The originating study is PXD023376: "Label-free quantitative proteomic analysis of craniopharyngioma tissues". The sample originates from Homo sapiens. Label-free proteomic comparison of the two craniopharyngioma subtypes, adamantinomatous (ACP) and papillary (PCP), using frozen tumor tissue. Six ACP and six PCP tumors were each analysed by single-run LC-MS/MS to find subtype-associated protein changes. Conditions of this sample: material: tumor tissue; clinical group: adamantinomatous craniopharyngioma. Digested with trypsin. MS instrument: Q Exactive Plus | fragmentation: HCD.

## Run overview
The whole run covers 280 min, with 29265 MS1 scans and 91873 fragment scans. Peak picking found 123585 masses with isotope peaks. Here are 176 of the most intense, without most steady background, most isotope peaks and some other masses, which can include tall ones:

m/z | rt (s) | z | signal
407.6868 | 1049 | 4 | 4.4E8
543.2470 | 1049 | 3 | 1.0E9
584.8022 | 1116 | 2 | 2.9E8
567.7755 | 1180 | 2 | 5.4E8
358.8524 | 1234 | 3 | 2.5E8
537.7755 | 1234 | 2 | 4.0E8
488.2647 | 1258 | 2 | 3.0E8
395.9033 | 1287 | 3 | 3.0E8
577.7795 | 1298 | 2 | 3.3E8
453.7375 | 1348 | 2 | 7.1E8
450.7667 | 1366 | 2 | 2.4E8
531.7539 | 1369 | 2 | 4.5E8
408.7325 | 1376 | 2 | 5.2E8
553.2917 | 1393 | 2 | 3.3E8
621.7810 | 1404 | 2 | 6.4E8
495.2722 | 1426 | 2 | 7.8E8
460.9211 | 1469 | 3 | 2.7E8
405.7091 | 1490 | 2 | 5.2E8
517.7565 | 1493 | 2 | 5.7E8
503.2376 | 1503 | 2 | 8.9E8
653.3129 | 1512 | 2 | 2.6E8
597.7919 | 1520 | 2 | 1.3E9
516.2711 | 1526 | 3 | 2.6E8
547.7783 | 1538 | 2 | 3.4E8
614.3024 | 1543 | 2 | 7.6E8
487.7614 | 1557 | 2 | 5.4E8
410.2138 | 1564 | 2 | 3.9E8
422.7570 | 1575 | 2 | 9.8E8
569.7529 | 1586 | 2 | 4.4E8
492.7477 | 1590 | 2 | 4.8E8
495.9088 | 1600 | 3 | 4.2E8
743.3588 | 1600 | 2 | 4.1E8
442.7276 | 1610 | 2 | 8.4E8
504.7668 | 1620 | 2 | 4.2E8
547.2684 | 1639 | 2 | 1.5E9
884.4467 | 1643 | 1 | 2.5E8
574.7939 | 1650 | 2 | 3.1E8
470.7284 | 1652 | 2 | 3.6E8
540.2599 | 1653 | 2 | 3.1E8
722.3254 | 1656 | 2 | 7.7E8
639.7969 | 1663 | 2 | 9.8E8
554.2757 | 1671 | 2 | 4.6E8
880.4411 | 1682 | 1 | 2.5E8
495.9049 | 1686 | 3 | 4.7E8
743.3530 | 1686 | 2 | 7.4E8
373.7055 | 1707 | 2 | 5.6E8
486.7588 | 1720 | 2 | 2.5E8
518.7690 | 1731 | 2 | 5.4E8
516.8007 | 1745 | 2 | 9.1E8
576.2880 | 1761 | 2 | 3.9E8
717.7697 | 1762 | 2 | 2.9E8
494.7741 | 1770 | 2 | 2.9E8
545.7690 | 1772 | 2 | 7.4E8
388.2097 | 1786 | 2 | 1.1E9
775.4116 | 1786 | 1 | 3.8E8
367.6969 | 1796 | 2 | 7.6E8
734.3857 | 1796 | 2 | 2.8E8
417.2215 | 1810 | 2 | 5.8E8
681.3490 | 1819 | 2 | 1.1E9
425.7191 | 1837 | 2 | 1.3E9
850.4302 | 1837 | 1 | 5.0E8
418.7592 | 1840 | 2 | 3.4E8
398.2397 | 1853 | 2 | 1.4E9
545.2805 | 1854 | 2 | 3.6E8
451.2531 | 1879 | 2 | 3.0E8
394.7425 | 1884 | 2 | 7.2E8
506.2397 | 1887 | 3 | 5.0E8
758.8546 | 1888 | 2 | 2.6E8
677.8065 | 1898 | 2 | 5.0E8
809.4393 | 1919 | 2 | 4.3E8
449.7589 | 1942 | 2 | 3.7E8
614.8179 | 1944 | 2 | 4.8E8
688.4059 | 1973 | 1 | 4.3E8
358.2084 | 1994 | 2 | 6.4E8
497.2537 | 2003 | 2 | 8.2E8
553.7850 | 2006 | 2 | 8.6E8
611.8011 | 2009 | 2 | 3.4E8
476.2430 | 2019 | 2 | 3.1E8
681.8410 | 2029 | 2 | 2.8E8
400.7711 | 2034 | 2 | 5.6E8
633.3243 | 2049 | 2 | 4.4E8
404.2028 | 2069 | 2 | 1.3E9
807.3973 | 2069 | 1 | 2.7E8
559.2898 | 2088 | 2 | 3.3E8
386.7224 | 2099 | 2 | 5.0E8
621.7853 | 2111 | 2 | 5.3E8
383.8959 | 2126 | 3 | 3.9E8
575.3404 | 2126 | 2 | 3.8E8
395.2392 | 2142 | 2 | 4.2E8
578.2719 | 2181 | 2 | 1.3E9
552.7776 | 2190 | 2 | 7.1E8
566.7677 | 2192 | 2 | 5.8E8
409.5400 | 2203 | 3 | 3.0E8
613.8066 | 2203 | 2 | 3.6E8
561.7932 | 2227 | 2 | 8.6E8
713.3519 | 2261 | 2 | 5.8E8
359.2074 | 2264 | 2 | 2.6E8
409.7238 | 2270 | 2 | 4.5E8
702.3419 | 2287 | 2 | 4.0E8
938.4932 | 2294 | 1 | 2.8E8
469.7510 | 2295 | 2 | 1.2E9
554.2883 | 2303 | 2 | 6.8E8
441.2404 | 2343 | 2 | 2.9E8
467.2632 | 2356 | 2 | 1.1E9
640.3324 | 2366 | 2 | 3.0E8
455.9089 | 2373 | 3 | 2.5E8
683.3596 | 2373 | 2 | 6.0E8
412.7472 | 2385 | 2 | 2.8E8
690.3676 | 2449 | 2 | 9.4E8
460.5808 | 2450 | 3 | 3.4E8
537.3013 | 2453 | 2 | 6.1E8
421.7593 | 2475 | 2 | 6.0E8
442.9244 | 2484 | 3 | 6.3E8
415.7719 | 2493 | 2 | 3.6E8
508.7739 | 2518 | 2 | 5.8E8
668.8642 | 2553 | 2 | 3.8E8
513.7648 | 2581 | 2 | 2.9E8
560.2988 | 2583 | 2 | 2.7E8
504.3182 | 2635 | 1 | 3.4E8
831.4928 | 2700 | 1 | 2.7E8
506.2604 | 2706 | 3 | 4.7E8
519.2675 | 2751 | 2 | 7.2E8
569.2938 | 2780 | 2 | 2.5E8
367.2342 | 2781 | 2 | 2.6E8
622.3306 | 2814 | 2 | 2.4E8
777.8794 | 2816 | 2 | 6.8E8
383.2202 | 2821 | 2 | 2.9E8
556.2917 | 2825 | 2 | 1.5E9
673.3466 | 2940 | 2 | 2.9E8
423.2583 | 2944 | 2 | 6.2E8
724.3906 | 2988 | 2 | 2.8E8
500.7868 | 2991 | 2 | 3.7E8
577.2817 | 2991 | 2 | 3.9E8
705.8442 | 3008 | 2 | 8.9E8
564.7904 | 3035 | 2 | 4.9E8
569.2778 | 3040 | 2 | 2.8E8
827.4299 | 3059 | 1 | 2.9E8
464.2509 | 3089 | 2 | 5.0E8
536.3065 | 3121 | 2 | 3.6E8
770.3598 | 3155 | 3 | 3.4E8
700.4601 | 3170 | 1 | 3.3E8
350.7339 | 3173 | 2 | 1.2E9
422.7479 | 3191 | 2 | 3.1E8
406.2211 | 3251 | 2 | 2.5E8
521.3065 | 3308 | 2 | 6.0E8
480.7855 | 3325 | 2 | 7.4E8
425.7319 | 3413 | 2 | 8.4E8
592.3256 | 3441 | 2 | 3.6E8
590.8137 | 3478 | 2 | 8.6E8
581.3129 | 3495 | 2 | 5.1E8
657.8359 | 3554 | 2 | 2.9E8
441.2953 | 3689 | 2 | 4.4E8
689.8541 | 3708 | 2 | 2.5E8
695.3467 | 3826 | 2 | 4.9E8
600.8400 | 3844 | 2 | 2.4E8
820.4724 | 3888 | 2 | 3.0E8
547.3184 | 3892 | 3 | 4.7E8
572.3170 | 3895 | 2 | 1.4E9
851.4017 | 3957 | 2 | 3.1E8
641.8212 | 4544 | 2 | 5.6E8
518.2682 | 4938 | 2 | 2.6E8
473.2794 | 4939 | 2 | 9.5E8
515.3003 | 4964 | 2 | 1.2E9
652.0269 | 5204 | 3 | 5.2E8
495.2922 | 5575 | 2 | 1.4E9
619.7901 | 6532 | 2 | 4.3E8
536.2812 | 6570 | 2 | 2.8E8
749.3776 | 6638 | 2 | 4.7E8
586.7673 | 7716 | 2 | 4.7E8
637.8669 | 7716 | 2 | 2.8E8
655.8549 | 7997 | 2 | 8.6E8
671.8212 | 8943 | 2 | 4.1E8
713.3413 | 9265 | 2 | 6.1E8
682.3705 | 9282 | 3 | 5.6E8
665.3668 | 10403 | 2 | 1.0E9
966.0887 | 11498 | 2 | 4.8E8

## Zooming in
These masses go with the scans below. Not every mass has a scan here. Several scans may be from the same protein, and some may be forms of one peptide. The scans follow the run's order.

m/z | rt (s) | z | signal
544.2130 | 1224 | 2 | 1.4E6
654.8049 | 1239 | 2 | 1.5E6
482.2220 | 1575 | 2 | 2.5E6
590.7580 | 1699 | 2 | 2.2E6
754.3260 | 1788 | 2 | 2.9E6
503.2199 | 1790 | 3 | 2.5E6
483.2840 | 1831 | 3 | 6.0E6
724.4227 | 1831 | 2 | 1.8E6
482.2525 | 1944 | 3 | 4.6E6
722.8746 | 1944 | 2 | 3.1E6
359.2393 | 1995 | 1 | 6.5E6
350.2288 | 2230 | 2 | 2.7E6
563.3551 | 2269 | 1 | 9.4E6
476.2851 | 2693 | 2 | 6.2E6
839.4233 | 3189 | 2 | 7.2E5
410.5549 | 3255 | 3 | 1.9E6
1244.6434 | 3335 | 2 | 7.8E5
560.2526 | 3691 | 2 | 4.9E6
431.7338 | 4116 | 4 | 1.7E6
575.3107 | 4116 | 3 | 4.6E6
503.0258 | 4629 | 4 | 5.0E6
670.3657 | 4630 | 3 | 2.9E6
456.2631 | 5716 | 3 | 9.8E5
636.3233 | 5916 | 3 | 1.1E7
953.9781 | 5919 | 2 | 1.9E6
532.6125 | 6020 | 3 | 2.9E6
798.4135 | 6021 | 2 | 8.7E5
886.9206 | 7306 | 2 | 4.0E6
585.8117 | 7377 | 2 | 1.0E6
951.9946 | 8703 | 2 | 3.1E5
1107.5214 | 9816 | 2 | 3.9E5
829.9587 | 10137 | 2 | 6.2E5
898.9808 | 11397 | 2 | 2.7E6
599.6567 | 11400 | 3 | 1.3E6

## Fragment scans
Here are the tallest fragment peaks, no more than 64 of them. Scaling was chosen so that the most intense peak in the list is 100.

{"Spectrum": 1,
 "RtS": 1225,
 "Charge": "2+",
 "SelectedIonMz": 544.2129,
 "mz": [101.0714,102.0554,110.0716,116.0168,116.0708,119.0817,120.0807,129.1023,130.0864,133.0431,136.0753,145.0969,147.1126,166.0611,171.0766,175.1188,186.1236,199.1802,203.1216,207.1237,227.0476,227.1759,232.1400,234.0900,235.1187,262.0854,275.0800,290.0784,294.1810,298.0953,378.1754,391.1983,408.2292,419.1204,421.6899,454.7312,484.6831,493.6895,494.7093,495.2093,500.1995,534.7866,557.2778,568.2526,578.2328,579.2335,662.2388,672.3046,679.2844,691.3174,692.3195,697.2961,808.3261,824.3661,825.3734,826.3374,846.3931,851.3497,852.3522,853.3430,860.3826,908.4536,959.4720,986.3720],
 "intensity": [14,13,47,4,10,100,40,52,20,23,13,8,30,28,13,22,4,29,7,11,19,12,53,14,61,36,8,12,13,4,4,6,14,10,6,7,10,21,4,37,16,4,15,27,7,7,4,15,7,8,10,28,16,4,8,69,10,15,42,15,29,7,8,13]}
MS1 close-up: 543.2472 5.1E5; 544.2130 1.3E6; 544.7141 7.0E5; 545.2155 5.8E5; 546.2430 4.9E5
Matched peaks: 147.1126 = y1, 294.1810 = y2, 408.2292 = y3, 568.2526 = y4, 697.2961 = y5, 826.3374 = y6, 986.3720 = y7, 493.6895 = y7++, 262.0854 = b2, 129.1023 = y1-H2O, 130.0864 = y1-NH3, 391.1983 = y3-NH3, 679.2844 = y5-H2O, 808.3261 = y6-H2O, 484.6831 = y7-H2O++, 234.0900 = a2, 419.1204 = C[+57.0215]EE internal, 102.0554 = imm(E), 120.0807 = imm(F), 133.0431 = imm(C(cam))
Interpretation: TC[+57.0215]EEC[+57.0215]NFK
Probability correct: 99%
From: Integrin beta-4 (ITGB4, P16144)

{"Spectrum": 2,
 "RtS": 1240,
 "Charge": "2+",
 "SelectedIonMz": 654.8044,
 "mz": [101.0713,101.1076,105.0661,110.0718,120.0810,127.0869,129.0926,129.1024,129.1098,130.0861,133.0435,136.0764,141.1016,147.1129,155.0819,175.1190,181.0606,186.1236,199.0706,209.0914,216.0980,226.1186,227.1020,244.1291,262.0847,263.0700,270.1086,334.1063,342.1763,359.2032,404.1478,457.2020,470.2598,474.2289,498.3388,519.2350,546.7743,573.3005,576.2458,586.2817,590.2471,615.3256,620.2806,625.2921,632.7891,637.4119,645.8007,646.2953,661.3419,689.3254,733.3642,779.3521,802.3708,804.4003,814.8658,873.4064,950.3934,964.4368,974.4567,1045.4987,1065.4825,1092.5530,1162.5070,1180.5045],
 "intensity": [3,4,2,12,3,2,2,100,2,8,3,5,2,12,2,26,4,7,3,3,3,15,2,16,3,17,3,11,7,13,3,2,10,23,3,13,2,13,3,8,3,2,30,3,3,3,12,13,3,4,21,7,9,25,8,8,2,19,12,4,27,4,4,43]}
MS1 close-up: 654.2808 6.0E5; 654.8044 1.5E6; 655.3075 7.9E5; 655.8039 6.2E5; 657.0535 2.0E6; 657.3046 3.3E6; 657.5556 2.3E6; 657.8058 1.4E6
Matched peaks: 175.1190 = y1, 359.2032 = y3, 519.2350 = y4, 620.2806 = y5, 733.3642 = y6, 804.4003 = y7, 964.4368 = y8, 1065.4825 = y9, 1180.5045 = y10, 244.1291 = b2, 576.2458 = b5, 689.3254 = b6, 950.3934 = b8, 342.1763 = y3-NH3, 1162.5070 = y10-H2O, 226.1186 = b2-H2O, 227.1020 = b2-NH3, 101.1076 = a1, 645.8007 = precursor-H2O++, 646.2953 = precursor-NH3++, 262.0847 = TC[+57.0215] internal, 133.0435 = imm(C(cam))
Interpretation: KDTC[+57.0215]ALTC[+57.0215]PSR
Probability correct: 99%
From: Signal peptide, CUB and EGF-like domain-containing protein 3 (SCUBE3, Q8IX30)

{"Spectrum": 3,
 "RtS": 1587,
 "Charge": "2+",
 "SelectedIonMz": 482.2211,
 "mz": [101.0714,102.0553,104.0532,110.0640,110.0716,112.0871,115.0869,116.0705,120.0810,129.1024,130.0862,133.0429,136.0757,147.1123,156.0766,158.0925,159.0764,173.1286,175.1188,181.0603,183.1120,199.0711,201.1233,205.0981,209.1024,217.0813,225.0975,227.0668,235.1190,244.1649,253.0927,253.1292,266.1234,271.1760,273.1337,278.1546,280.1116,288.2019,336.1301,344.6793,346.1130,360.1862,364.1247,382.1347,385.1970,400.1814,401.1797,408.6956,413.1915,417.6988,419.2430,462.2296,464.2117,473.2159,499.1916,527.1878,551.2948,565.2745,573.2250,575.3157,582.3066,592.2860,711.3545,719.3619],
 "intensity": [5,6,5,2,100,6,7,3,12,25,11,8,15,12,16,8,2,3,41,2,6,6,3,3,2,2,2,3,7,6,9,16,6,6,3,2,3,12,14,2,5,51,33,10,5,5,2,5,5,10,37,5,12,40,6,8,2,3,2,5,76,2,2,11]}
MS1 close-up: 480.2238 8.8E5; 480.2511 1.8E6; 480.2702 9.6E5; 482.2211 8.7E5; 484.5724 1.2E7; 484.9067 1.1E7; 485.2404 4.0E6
Matched peaks: 175.1188 = y1, 288.2019 = y2, 419.2430 = y3, 582.3066 = y4, 719.3619 = y5, 360.1862 = y5++, 417.6988 = y6++, 382.1347 = b3, 158.0925 = y1-NH3, 271.1760 = y2-NH3, 565.2745 = y4-NH3, 408.6956 = y6-H2O++, 227.0668 = b2-H2O, 364.1247 = b3-H2O, 527.1878 = b4-H2O, 102.0553 = a1, 217.0813 = a2, 473.2159 = precursor-H2O++, 225.0975 = DH-CO internal, 253.0927 = DH internal, 104.0532 = imm(M), 110.0716 = imm(H), 112.0871 = imm(R-NH3), 136.0757 = imm(Y)
Interpretation: EDHYMLR
Probability correct: 99%
From: Integrin beta-4 (ITGB4, P16144)

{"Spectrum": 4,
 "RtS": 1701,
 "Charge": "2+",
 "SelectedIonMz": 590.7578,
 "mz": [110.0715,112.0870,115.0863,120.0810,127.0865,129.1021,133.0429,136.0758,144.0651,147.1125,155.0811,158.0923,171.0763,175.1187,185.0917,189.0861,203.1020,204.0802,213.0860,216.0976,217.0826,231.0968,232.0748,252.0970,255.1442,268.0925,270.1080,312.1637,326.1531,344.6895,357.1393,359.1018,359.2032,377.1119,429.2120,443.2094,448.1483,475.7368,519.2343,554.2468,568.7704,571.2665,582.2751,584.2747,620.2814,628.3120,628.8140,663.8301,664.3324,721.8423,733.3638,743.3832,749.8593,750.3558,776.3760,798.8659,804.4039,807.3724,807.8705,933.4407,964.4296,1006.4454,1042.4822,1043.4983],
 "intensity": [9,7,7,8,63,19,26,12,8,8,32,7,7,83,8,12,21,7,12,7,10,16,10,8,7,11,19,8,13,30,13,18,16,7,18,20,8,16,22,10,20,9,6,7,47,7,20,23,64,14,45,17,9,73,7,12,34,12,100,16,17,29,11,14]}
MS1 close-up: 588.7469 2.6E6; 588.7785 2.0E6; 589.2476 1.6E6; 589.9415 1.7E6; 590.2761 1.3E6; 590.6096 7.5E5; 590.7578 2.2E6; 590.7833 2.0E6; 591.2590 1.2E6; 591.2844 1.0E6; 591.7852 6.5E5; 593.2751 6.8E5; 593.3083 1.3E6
Compared with scan 2, this peptide measures about 128.09 Da lighter. Recurring here: that scan's y1, y3, y4, y5, y6, y7 and y8. Moved by the same mass: scan 2's b5 to 448.1483 (b4 here).
Matched peaks: 175.1187 = y1, 359.2032 = y3, 519.2343 = y4, 620.2814 = y5, 733.3638 = y6, 804.4039 = y7, 964.4296 = y8, 217.0826 = b2, 377.1119 = b3, 448.1483 = b4, 158.0923 = y1-NH3, 359.1018 = b3-H2O, 189.0861 = a2, 112.0870 = imm(R-NH3), 133.0429 = imm(C(cam))
Interpretation: DTC[+57.0215]ALTC[+57.0215]PSR
Probability correct: 99%
From: Signal peptide, CUB and EGF-like domain-containing protein 3 (SCUBE3, Q8IX30)

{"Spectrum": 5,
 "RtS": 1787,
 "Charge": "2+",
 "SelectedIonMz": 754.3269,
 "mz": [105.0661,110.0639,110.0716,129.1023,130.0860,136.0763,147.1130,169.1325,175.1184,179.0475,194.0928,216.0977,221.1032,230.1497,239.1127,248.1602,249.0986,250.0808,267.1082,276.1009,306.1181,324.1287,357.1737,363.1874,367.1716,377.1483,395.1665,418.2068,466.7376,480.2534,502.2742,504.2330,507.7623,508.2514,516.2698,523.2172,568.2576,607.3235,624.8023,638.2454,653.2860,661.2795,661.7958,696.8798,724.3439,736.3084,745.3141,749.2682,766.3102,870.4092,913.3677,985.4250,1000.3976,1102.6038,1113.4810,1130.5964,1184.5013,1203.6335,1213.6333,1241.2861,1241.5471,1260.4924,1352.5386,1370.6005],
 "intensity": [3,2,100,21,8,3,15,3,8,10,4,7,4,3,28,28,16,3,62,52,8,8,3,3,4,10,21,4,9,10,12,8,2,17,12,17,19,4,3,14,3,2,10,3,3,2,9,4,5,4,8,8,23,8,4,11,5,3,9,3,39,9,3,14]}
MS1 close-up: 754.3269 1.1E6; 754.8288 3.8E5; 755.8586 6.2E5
Matched peaks: 147.1130 = y1, 248.1602 = y2, 363.1874 = y3, 523.2172 = y4, 638.2454 = y5, 766.3102 = y6, 913.3677 = y7, 1000.3976 = y8, 1113.4810 = y9, 1241.5471 = y11, 1370.6005 = y12, 267.1082 = b2, 324.1287 = b3, 395.1665 = b4, 508.2514 = b5, 870.4092 = b8, 985.4250 = b9, 1260.4924 = b11, 129.1023 = y1-H2O, 130.0860 = y1-NH3, 230.1497 = y2-H2O, 749.2682 = y6-NH3, 249.0986 = b2-H2O, 306.1181 = b3-H2O, 724.3439 = b7-H2O, 239.1127 = a2, 367.1716 = a4, 480.2534 = a5, 745.3141 = precursor-H2O++, 110.0716 = imm(H)
Interpretation: HEGAISFQDC[+57.0215]DTK
Probability correct: 99%
From: Signal peptide, CUB and EGF-like domain-containing protein 3 (SCUBE3, Q8IX30)

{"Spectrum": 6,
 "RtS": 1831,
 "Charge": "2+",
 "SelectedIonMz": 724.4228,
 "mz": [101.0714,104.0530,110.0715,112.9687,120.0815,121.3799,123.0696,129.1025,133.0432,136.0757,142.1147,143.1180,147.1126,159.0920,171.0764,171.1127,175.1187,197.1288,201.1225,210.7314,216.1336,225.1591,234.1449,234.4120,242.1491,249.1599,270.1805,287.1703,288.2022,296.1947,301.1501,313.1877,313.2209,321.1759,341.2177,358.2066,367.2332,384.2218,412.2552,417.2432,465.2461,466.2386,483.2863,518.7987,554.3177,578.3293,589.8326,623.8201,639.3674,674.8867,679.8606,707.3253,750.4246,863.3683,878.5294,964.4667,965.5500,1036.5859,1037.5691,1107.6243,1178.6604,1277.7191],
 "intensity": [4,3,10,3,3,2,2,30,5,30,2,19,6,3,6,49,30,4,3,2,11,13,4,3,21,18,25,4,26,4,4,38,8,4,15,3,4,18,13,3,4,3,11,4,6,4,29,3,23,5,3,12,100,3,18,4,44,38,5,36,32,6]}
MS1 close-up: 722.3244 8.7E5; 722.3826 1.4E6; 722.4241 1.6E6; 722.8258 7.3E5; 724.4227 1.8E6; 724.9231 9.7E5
Matched peaks: 175.1187 = y1, 288.2022 = y2, 417.2432 = y3, 750.4246 = y6, 965.5500 = y8, 1036.5859 = y9, 518.7987 = y9++, 1107.6243 = y10, 554.3177 = y10++, 1178.6604 = y11, 589.8326 = y11++, 1277.7191 = y12, 639.3674 = y12++, 674.8867 = y13++, 171.1127 = b2, 270.1805 = b3, 341.2177 = b4, 412.2552 = b5, 483.2863 = b6, 143.1180 = a2, 313.2209 = a4, 216.1336 = SK internal, 242.1491 = AVA internal, 287.1703 = ASK internal, 301.1501 = AAAS internal, 313.1877 = SKP internal, 358.2066 = AASK internal, 384.2218 = ASKP internal, 110.0715 = imm(H)
Interpretation: VAVAAASKPHVEIR
Probability correct: 99%
From: Cellular retinoic acid-binding protein 1 (CRABP1, P29762)

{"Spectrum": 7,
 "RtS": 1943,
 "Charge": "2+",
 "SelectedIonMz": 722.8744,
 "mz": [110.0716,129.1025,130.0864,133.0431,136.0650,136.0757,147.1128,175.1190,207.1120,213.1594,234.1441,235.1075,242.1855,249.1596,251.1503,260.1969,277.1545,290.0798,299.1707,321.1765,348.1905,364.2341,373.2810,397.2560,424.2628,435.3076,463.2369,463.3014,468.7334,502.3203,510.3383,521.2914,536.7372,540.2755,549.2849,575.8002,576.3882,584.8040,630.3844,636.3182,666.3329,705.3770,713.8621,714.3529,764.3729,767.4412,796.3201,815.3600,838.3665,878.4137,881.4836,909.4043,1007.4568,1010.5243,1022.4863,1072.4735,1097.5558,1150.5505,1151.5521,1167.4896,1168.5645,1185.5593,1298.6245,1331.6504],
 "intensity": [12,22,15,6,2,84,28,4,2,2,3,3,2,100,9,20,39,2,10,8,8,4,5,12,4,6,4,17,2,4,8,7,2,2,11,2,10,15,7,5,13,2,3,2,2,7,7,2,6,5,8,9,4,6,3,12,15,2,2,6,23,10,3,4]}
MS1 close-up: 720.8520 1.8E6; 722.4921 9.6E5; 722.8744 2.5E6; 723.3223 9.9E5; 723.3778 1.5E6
Matched peaks: 147.1128 = y1, 260.1969 = y2, 373.2810 = y3, 502.3203 = y4, 630.3844 = y5, 767.4412 = y6, 881.4836 = y7, 1010.5243 = y8, 1097.5558 = y9, 549.2849 = y9++, 584.8040 = y10++, 1331.6504 = y11, 666.3329 = y11++, 277.1545 = b2, 348.1905 = b3, 815.3600 = b7, 1072.4735 = b9, 536.7372 = b9++, 1185.5593 = b10, 1298.6245 = b11, 129.1025 = y1-H2O, 130.0864 = y1-NH3, 242.1855 = y2-H2O, 540.2755 = y9-H2O++, 1151.5521 = y10-NH3, 575.8002 = y10-H2O++, 249.1596 = a2, 713.8621 = precursor-H2O++, 714.3529 = precursor-NH3++, 207.1120 = YA-CO internal, 235.1075 = YA internal, 110.0716 = imm(H), 136.0757 = imm(Y)
Interpretation: LYASENHQEILK
Probability correct: 99%
From: Signal peptide, CUB and EGF-like domain-containing protein 3 (SCUBE3, Q8IX30) (or a close relative)

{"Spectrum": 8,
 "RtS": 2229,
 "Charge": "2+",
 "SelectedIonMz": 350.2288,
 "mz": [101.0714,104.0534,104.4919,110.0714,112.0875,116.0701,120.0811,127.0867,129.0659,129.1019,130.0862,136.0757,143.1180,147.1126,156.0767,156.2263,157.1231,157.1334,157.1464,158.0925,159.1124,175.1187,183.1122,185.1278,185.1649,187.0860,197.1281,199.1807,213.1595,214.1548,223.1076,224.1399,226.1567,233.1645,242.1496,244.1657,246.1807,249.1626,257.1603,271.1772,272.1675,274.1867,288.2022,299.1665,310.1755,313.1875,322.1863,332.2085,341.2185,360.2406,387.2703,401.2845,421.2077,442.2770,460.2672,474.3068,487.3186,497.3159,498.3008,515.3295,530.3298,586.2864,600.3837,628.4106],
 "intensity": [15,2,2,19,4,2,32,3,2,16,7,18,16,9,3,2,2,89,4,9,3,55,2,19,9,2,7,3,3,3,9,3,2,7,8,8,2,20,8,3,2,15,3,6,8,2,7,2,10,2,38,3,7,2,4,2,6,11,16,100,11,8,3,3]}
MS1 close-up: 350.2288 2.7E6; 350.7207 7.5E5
Matched peaks: 175.1187 = y1, 288.2022 = y2, 401.2845 = y3, 515.3295 = y5, 628.4106 = y6, 185.1278 = b2, 242.1496 = b3, 299.1665 = b4, 158.0925 = y1-NH3, 271.1772 = y2-NH3, 498.3008 = y5-NH3, 224.1399 = b3-H2O, 157.1334 = a2, 214.1548 = a3, 341.2185 = precursor-H2O++, 112.0875 = imm(R-NH3)
Interpretation: ALGGLLR
Probability correct: 98%
From: N-terminal EF-hand calcium-binding protein 2 (NECAB2, Q7Z6G3)

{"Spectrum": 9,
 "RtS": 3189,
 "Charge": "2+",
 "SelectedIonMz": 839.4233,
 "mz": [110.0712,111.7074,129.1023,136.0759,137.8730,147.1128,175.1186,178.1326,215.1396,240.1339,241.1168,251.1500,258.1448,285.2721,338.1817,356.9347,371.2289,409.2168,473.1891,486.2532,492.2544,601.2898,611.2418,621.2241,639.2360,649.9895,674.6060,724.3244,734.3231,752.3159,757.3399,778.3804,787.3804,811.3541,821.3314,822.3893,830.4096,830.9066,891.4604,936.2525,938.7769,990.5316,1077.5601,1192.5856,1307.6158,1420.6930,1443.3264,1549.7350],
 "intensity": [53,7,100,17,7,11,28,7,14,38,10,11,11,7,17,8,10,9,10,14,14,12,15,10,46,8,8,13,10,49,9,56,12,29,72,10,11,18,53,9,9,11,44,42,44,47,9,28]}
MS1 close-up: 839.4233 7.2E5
Matched peaks: 175.1186 = y1, 338.1817 = y2, 492.2544 = y4, 778.3804 = y7, 891.4604 = y8, 990.5316 = y9, 1077.5601 = y10, 1192.5856 = y11, 1307.6158 = y12, 1420.6930 = y13, 1549.7350 = y14, 258.1448 = b2, 371.2289 = b3, 486.2532 = b4, 601.2898 = b5, 787.3804 = b7, 240.1339 = b2-H2O, 241.1168 = b2-NH3, 830.4096 = precursor-H2O++, 830.9066 = precursor-NH3++, 473.1891 = EIDD internal, 136.0759 = imm(Y)
Interpretation: KEIDDSVLGQTGPYR
Probability correct: 99%
From: Mitochondrial import inner membrane translocase subunit TIM44 (TIMM44, O43615)

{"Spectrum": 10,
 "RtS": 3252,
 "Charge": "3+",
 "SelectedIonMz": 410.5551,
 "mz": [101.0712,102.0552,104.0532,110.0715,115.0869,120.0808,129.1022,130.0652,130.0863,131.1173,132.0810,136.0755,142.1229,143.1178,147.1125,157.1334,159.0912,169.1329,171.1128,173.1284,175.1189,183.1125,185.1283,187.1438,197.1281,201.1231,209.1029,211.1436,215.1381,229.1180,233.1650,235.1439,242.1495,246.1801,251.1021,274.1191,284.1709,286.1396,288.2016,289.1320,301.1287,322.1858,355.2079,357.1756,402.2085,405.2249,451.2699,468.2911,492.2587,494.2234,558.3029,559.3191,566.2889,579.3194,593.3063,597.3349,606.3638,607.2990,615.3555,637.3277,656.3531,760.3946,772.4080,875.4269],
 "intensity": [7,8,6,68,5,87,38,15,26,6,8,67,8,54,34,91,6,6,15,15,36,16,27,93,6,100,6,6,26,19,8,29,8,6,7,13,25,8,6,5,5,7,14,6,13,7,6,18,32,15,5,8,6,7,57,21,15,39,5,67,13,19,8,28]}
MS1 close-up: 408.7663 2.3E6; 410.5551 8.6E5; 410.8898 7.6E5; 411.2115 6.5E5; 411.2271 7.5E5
Matched peaks: 147.1125 = y1, 284.1709 = y2, 355.2079 = y3, 468.2911 = y4, 597.3349 = y5, 760.3946 = y6, 875.4269 = y7, 185.1283 = b2, 242.1495 = b3, 129.1022 = y1-H2O, 130.0863 = y1-NH3, 451.2699 = y4-NH3, 579.3194 = y5-H2O, 157.1334 = a2, 286.1396 = GLD internal, 322.1858 = LAH internal, 357.1756 = AGLD internal, 102.0552 = imm(E), 110.0715 = imm(H), 136.0755 = imm(Y)
Interpretation: LAGLDYELAHK
Probability correct: 99%
From: Signal peptide, CUB and EGF-like domain-containing protein 3 (SCUBE3, Q8IX30)

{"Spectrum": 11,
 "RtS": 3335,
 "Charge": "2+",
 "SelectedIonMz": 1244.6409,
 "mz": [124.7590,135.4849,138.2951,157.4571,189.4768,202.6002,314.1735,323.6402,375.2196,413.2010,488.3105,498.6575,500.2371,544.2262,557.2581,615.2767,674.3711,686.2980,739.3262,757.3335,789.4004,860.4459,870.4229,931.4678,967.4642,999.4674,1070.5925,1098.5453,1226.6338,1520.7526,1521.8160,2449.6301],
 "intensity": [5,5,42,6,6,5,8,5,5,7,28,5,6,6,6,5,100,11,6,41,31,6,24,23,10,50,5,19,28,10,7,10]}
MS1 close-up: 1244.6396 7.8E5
Matched peaks: 375.2196 = y3, 870.4229 = y7, 999.4674 = y8, 500.2371 = b4
Interpretation: QEELKIVHMHLKEHQETIDK isolated at M+3
Probability correct: 50%
Lower-ranked matches: none of these (50%)
From: Centromere-associated protein E (CENPE, Q02224), if the peptide is right

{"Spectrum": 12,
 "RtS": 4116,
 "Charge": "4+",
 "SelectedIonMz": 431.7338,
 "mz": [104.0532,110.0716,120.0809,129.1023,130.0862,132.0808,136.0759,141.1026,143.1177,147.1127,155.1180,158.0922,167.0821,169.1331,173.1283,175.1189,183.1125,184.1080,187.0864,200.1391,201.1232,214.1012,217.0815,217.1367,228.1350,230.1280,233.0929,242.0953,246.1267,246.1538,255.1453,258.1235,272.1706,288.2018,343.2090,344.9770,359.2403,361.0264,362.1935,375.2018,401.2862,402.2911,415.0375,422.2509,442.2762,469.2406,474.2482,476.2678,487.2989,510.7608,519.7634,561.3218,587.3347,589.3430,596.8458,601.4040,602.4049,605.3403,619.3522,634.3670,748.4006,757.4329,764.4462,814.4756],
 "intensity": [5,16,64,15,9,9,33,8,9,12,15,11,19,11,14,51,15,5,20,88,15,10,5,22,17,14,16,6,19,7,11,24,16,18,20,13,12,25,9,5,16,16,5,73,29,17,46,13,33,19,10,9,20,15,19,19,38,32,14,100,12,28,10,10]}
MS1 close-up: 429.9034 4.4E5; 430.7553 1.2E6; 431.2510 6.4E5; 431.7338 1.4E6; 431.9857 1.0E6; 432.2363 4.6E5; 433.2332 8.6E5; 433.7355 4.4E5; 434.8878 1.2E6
Matched peaks: 175.1189 = y1, 272.1706 = y2, 343.2090 = y3, 474.2482 = y4, 587.3347 = y5, 362.1935 = b6++, 469.2406 = b8++, 519.7634 = b9++, 158.0922 = y1-NH3, 255.1453 = y2-NH3, 120.0809 = b2-H2O++, 510.7608 = b9-H2O++, 104.0532 = imm(M), 110.0716 = imm(H)
Interpretation: KQDHTIVDTVLMAPR
Probability correct: 99%
From: Integrin beta-4 (ITGB4, P16144)

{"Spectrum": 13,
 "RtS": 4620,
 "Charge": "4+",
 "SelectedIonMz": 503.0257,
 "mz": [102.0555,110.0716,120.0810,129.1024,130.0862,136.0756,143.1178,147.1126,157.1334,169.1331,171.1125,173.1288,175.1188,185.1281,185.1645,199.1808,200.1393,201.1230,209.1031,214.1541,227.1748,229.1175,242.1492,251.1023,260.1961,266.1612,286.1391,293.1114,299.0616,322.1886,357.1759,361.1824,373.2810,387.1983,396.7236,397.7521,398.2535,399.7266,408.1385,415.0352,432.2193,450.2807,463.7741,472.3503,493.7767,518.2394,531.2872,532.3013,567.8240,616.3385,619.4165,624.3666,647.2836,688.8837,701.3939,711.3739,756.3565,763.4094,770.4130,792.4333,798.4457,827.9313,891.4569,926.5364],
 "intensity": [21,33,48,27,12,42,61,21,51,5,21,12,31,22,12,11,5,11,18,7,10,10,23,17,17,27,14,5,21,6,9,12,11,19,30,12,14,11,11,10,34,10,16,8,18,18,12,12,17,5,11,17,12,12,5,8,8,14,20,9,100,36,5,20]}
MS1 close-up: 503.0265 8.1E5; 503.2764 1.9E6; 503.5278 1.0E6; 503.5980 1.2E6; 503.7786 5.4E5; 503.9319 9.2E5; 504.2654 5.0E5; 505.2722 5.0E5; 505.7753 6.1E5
Relative to scan 10, this peptide measures about 779.43 Da heavier. Shared peaks include that scan's b2 and b3. Moved by the same mass: scan 10's y1 to 926.5364 (y9 here).
Matched peaks: 175.1188 = y1, 361.1824 = y3, 432.2193 = y4, 531.2872 = y5, 701.3939 = y7, 798.4457 = y8, 399.7266 = y8++, 926.5364 = y9, 463.7741 = y9++, 532.3013 = y10++, 567.8240 = y11++, 624.3666 = y12++, 688.8837 = y13++, 770.4130 = y14++, 827.9313 = y15++, 185.1281 = b2, 242.1492 = b3, 157.1334 = a2, 214.1541 = a3, 143.1178 = GL-CO internal, 171.1125 = GL internal, 201.1230 = LD-CO internal, 209.1031 = AH internal, 229.1175 = LD internal, 266.1612 = HK internal, 286.1391 = GLD internal, 293.1114 = YE internal, 322.1886 = LAH internal, 357.1759 = AGLD internal, 408.1385 = DYE internal, 450.2807 = LAHK internal, 102.0555 = imm(E), 110.0716 = imm(H), 136.0756 = imm(Y)
Interpretation: LAGLDYELAHKPGLVAGER
Probability correct: 99%
From: Signal peptide, CUB and EGF-like domain-containing protein 3 (SCUBE3, Q8IX30)
Likely co-fragmented peptide: RTEMENEFVLIK/3 at m/z 503.60, with 147.1126 = y1, 260.1961 = y2, 373.2810 = y3, 387.1983 = b3, 472.3503 = y4, 518.2394 = b4, 619.4165 = y5, 647.2836 = b5

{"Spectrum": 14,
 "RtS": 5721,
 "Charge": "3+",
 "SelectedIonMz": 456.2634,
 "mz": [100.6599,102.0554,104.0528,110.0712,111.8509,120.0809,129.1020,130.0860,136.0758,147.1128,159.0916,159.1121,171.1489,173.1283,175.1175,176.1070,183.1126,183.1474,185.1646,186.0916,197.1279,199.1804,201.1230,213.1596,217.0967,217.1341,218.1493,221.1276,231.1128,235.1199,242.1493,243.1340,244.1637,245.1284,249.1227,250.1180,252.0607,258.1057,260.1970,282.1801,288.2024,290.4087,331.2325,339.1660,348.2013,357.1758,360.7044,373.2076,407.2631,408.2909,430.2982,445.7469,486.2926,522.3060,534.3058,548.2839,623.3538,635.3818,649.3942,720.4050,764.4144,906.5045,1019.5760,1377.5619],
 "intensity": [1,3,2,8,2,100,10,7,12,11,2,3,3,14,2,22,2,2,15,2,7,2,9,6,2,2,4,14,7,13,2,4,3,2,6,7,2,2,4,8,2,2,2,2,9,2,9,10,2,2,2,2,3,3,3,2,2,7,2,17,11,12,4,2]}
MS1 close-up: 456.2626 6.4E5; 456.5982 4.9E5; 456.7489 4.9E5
Matched peaks: 147.1128 = y1, 373.2076 = y3, 486.2926 = y4, 623.3538 = y5, 720.4050 = y6, 360.7044 = y6++, 906.5045 = y8, 249.1227 = b2, 129.1020 = y1-H2O, 130.0860 = y1-NH3, 231.1128 = b2-H2O, 221.1276 = a2, 173.1283 = TV-CO internal, 183.1126 = TV-H2O internal, 185.1646 = VI-CO internal, 197.1279 = VP internal, 201.1230 = TV internal, 213.1596 = VI internal, 235.1199 = PH internal, 348.2013 = PHL internal, 102.0554 = imm(E), 110.0712 = imm(H), 120.0809 = imm(F)
Interpretation: FTVISVPHLPEK
Probability correct: 99%
From: Sorting nexin-33 (SNX33, Q8WV41)

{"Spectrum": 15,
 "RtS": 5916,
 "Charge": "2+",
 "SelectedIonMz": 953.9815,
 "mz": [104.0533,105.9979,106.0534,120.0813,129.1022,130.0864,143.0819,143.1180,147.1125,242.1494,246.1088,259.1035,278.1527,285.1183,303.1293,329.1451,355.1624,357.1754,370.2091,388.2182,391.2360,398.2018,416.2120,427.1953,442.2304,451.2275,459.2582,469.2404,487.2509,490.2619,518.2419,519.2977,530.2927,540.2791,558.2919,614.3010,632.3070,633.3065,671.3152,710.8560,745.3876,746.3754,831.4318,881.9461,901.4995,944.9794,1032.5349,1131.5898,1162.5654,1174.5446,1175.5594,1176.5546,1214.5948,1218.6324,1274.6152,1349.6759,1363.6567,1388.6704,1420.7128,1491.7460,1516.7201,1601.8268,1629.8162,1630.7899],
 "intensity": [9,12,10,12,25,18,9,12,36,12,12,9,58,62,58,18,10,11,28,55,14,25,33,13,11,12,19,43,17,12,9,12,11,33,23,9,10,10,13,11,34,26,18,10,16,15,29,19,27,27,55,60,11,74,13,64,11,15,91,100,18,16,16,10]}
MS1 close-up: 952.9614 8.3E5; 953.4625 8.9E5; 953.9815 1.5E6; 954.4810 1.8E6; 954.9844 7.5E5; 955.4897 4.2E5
Matched peaks: 147.1125 = y1, 278.1527 = y2, 391.2360 = y3, 519.2977 = y4, 745.3876 = y6, 901.4995 = y7, 1032.5349 = y8, 1131.5898 = y9, 1218.6324 = y10, 1349.6759 = y11, 1420.7128 = y12, 710.8560 = y12++, 1491.7460 = y13, 746.3754 = y13++, 831.4318 = y15++, 881.9461 = y16++, 246.1088 = b3, 303.1293 = b4, 416.2120 = b5, 487.2509 = b6, 558.2919 = b7, 1162.5654 = b12, 1388.6704 = b14, 1516.7201 = b15, 1629.8162 = b16, 129.1022 = y1-H2O, 130.0864 = y1-NH3, 285.1183 = b4-H2O, 398.2018 = b5-H2O, 469.2404 = b6-H2O, 540.2791 = b7-H2O, 671.3152 = b8-H2O, 388.2182 = a5, 459.2582 = a6, 530.2927 = a7, 944.9794 = precursor-H2O++, 355.1624 = PEQ internal, 104.0533 = imm(M)
Interpretation: SGTGIAAMSVMRPEQIMK
Probability correct: 99%
From: V-type proton ATPase 16 kDa proteolipid subunit c (ATP6V0C, P27449)
Likely co-fragmented peptide: AAVDAGFVPNDMQVGQTGK/2 at m/z 952.96, with 143.0819 = b2, 242.1494 = b3, 357.1754 = b4, 490.2619 = y5, 632.3070 = b7, 1174.5446 = y11

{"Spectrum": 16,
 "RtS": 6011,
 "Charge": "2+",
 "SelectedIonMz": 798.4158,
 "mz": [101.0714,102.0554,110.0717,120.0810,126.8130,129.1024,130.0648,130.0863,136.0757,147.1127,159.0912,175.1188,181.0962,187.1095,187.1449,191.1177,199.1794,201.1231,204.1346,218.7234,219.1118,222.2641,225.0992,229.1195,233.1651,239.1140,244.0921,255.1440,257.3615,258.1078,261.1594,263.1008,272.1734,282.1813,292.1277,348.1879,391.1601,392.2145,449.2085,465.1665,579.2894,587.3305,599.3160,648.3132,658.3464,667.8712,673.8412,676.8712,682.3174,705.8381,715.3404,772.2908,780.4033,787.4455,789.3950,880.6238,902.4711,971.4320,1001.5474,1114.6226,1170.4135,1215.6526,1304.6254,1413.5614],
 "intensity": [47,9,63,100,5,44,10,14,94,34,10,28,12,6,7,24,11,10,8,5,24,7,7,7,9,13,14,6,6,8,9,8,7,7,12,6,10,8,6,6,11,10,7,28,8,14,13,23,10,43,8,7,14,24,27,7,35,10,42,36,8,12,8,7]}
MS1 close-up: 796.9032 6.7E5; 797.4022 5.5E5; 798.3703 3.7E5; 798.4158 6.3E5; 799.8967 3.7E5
Compared with scan 12, the neutral mass is about 128.09 Da lighter. Recurring here: that scan's y1, y2 and y5.
Matched peaks: 175.1188 = y1, 272.1734 = y2, 587.3305 = y5, 787.4455 = y7, 902.4711 = y8, 1001.5474 = y9, 1114.6226 = y10, 1215.6526 = y11, 676.8712 = y12++, 244.0921 = b2, 255.1440 = y2-NH3, 667.8712 = y12-H2O++, 465.1665 = b4-NH3, 101.0714 = a1, 789.3950 = precursor-H2O++, 110.0717 = imm(H)
Interpretation: QDHTIVDTVLMAPR
Probability correct: 99%
From: Integrin beta-4 (ITGB4, P16144)

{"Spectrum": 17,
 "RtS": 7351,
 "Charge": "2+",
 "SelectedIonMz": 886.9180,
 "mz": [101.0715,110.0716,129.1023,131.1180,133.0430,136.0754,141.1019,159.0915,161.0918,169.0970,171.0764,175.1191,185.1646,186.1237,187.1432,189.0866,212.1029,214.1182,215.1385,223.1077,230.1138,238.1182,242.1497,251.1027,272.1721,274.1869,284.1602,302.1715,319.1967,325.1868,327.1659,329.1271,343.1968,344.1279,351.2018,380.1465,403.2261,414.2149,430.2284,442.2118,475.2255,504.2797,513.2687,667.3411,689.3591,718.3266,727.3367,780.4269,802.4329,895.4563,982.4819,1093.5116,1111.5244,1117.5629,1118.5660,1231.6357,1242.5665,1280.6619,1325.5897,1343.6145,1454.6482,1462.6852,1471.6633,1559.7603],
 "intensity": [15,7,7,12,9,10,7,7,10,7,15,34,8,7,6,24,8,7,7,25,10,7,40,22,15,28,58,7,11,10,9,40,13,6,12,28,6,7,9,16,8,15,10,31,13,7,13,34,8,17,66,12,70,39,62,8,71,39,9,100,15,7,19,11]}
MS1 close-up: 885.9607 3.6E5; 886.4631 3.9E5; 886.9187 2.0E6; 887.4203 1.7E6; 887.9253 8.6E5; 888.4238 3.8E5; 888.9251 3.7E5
Matched peaks: 175.1191 = y1, 274.1869 = y2, 403.2261 = y3, 504.2797 = y4, 667.3411 = y5, 780.4269 = y6, 895.4563 = y7, 982.4819 = y8, 1111.5244 = y9, 1242.5665 = y10, 1343.6145 = y11, 1471.6633 = y12, 189.0866 = b2, 302.1715 = b3, 430.2284 = b4, 1093.5116 = y9-H2O, 1325.5897 = y11-H2O, 1454.6482 = y12-NH3, 727.3367 = y12-H2O++, 171.0764 = b2-H2O, 284.1602 = b3-H2O, 513.2687 = b5-H2O, 161.0918 = a2, 187.1432 = TL-CO internal, 212.1029 = QT-H2O internal, 215.1385 = TL internal, 230.1138 = QT internal, 242.1497 = LQ internal, 325.1868 = TLQ-H2O internal, 343.1968 = TLQ internal, 101.0715 = imm(Q), 136.0754 = imm(Y)
Interpretation: STLQTMESDIYTEVR
Probability correct: 99%
From: Cytoskeleton-associated protein 4 (CKAP4, Q07065)

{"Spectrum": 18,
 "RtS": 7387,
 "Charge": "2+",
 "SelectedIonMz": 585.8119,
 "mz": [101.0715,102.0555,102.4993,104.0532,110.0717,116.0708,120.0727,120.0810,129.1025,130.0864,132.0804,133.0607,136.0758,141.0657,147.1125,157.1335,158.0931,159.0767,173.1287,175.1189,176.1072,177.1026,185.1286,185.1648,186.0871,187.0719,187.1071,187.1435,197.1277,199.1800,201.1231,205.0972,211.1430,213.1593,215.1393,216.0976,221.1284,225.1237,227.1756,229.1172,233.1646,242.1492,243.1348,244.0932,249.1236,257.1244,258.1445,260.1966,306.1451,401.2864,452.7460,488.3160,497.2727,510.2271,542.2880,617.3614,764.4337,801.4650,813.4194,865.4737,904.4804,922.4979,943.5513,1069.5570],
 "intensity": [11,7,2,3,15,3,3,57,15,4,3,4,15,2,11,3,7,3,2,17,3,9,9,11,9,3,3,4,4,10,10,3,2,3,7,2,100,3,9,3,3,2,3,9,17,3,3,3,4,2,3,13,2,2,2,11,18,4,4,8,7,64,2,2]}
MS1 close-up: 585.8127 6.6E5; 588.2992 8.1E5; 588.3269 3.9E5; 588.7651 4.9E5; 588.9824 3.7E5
Matched peaks: 175.1189 = y1, 401.2864 = y3, 488.3160 = y4, 617.3614 = y5, 764.4337 = y6, 865.4737 = y7, 922.4979 = y8, 1069.5570 = y9, 249.1236 = b2, 306.1451 = b3, 158.0931 = y1-NH3, 904.4804 = y8-H2O, 452.7460 = y8-H2O++, 221.1284 = a2, 141.0657 = GT-H2O internal, 159.0767 = GT internal, 173.1287 = SI-CO internal, 177.1026 = FG-CO internal, 199.1800 = IL-CO internal, 201.1231 = SI internal, 205.0972 = FG internal, 227.1756 = IL internal, 102.0555 = imm(E), 120.0810 = imm(F)
Interpretation: TFGTFESILR
Probability correct: 99%
From: Cytoskeleton-associated protein 4 (CKAP4, Q07065)

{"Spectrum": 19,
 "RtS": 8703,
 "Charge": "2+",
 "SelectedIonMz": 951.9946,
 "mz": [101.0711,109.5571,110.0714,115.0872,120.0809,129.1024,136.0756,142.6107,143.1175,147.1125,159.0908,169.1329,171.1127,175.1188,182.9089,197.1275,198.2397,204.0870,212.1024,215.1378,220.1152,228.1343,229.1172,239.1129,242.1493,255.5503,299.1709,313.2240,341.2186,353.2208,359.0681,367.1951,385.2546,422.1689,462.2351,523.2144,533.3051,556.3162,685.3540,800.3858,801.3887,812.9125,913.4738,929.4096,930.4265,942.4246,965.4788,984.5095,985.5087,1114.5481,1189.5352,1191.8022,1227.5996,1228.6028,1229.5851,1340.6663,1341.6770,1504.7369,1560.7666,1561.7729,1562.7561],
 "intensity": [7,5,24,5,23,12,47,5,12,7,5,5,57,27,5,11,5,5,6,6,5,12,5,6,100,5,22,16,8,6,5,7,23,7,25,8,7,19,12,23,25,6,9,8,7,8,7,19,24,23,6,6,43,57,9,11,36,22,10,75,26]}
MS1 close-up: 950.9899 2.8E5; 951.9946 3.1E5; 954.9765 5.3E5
Matched peaks: none
Interpretation: no reliable match

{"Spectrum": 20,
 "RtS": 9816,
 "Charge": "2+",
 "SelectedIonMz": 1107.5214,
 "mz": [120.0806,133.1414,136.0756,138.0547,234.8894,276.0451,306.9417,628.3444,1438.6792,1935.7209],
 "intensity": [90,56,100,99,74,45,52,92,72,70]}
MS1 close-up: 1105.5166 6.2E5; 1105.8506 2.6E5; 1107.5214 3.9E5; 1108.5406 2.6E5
Matched peaks: none
Interpretation: no confident match

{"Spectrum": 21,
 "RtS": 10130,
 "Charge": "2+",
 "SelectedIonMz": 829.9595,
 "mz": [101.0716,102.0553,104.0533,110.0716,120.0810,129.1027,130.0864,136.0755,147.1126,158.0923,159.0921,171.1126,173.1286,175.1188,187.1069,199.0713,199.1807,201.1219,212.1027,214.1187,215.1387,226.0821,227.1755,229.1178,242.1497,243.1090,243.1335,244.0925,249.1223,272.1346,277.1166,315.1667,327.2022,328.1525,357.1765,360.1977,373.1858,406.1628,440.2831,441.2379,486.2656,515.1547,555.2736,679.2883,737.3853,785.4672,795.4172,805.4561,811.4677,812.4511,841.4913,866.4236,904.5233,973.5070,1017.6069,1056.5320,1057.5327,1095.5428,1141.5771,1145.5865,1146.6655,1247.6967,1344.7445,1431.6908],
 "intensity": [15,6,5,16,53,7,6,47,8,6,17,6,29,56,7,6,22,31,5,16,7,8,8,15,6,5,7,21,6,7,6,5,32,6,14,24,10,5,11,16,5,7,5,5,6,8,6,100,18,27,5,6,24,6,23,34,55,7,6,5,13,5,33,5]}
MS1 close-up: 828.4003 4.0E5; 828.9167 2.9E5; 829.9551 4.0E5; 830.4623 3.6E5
Matched peaks: 175.1188 = y1, 805.4561 = y7, 904.5233 = y8, 1017.6069 = y9, 1247.6967 = y11, 1344.7445 = y12, 201.1219 = b2, 315.1667 = b3, 158.0923 = y1-NH3, 737.3853 = b7-H2O, 173.1286 = a2, 328.1525 = PTE internal, 102.0553 = imm(E), 136.0755 = imm(Y)
Interpretation: SINPTELVPYGLSLR
Probability correct: 99%
From: Integrin beta-4 (ITGB4, P16144)

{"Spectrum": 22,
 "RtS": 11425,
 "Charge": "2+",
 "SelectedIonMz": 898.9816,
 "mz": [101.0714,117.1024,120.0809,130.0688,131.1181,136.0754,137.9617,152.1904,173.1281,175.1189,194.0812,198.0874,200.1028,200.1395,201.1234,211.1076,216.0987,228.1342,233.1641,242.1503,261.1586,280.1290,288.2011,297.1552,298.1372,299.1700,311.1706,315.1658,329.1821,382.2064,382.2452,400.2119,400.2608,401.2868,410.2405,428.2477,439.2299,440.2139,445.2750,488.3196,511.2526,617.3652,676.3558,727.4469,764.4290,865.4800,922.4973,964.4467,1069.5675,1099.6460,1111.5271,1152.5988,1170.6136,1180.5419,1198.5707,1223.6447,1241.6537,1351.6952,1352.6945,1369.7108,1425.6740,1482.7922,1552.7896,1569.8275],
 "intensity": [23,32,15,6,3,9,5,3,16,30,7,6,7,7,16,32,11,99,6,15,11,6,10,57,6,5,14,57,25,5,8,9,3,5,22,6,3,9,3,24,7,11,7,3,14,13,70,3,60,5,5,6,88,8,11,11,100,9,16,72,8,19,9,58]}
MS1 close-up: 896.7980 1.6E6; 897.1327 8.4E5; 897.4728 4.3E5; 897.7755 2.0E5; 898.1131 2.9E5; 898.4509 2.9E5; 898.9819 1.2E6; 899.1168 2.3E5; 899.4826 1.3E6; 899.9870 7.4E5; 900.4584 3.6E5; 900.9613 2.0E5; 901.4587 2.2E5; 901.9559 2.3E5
Compared with scan 18, the neutral mass is about 626.34 Da heavier. Shared peaks include scan 18's y1, y3, y4, y5, y6, y7, y8 and y9.
Matched peaks: 175.1189 = y1, 288.2011 = y2, 401.2868 = y3, 488.3196 = y4, 617.3652 = y5, 764.4290 = y6, 865.4800 = y7, 922.4973 = y8, 1069.5675 = y9, 1170.6136 = y10, 1241.6537 = y11, 1369.7108 = y12, 1482.7922 = y13, 1569.8275 = y14, 228.1342 = b2, 315.1658 = b3, 428.2477 = b4, 1152.5988 = y10-H2O, 1223.6447 = y11-H2O, 1351.6952 = y12-H2O, 1352.6945 = y12-NH3, 676.3558 = y12-H2O++, 1552.7896 = y14-NH3, 211.1076 = b2-NH3, 297.1552 = b3-H2O, 298.1372 = b3-NH3, 410.2405 = b4-H2O, 200.1395 = a2, 173.1281 = SL-CO internal, 198.0874 = QS-H2O internal, 200.1028 = QA internal, 201.1234 = SL internal, 216.0987 = QS internal, 242.1503 = LQ internal, 311.1706 = QSL-H2O internal, 329.1821 = QSL internal, 101.0714 = imm(Q), 120.0809 = imm(F)
Interpretation: VQSLQATFGTFESILR
Probability correct: 99%
From: Cytoskeleton-associated protein 4 (CKAP4, Q07065)

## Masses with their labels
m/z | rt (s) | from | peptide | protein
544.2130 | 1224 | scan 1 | TC[+57.0215]EEC[+57.0215]NFK | ITGB4
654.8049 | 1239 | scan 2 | KDTC[+57.0215]ALTC[+57.0215]PSR | SCUBE3
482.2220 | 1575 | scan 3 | EDHYMLR | ITGB4
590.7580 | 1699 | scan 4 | DTC[+57.0215]ALTC[+57.0215]PSR | SCUBE3
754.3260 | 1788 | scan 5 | HEGAISFQDC[+57.0215]DTK | SCUBE3
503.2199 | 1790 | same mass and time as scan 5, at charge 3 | HEGAISFQDC[+57.0215]DTK | SCUBE3
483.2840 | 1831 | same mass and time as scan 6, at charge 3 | VAVAAASKPHVEIR | CRABP1
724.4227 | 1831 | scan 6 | VAVAAASKPHVEIR | CRABP1
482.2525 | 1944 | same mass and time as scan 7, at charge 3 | LYASENHQEILK | SCUBE3 (or a close relative)
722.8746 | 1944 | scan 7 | LYASENHQEILK | SCUBE3 (or a close relative)
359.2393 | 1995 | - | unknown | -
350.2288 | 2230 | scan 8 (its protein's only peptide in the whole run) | ALGGLLR | NECAB2 (rests on one peptide)
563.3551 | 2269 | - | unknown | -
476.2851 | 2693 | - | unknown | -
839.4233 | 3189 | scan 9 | KEIDDSVLGQTGPYR | TIMM44
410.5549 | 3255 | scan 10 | LAGLDYELAHK | SCUBE3
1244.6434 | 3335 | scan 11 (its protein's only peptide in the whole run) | QEELKIVHMHLKEHQETIDK isolated at M+3 (uncertain) | CENPE, if the peptide is right (rests on one peptide)
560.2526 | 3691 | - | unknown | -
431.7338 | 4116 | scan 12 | KQDHTIVDTVLMAPR | ITGB4
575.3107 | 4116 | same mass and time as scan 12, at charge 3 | KQDHTIVDTVLMAPR | ITGB4
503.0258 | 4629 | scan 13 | LAGLDYELAHKPGLVAGER | SCUBE3
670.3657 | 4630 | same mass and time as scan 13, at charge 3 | LAGLDYELAHKPGLVAGER | SCUBE3
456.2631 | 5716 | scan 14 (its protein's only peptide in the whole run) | FTVISVPHLPEK | SNX33 (rests on one peptide)
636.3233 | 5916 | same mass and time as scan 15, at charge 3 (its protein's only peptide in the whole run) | SGTGIAAMSVMRPEQIMK | ATP6V0C (rests on one peptide)
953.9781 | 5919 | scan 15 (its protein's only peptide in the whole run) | SGTGIAAMSVMRPEQIMK | ATP6V0C (rests on one peptide)
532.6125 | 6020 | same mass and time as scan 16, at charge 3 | QDHTIVDTVLMAPR | ITGB4
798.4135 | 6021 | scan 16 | QDHTIVDTVLMAPR | ITGB4
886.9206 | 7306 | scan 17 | STLQTMESDIYTEVR | CKAP4
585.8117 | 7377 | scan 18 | TFGTFESILR | CKAP4
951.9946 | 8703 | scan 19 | unknown | -
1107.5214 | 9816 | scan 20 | unknown | -
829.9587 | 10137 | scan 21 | SINPTELVPYGLSLR | ITGB4
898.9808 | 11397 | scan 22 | VQSLQATFGTFESILR | CKAP4
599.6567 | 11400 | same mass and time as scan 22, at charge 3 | VQSLQATFGTFESILR | CKAP4

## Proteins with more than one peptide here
- Scans 1, 3, 12, 16 and 21: 5 peptides of Integrin beta-4 (ITGB4, P16144). These scans cover residues 647-654, 759-765, 809-823 and 878-892 of its 1822 residues.
- Scans 2, 4, 5, 7, 10 and 13: 6 peptides of Signal peptide, CUB and EGF-like domain-containing protein 3 (SCUBE3, Q8IX30). These scans cover residues 422-432, 600-618, 734-746 and 933-944 of its 993 residues. 1 of the peptides could also come from a close relative.
- Scans 17, 18 and 22: 3 peptides of Cytoskeleton-associated protein 4 (CKAP4, Q07065). These scans cover residues 162-177 and 312-326 of its 602 residues.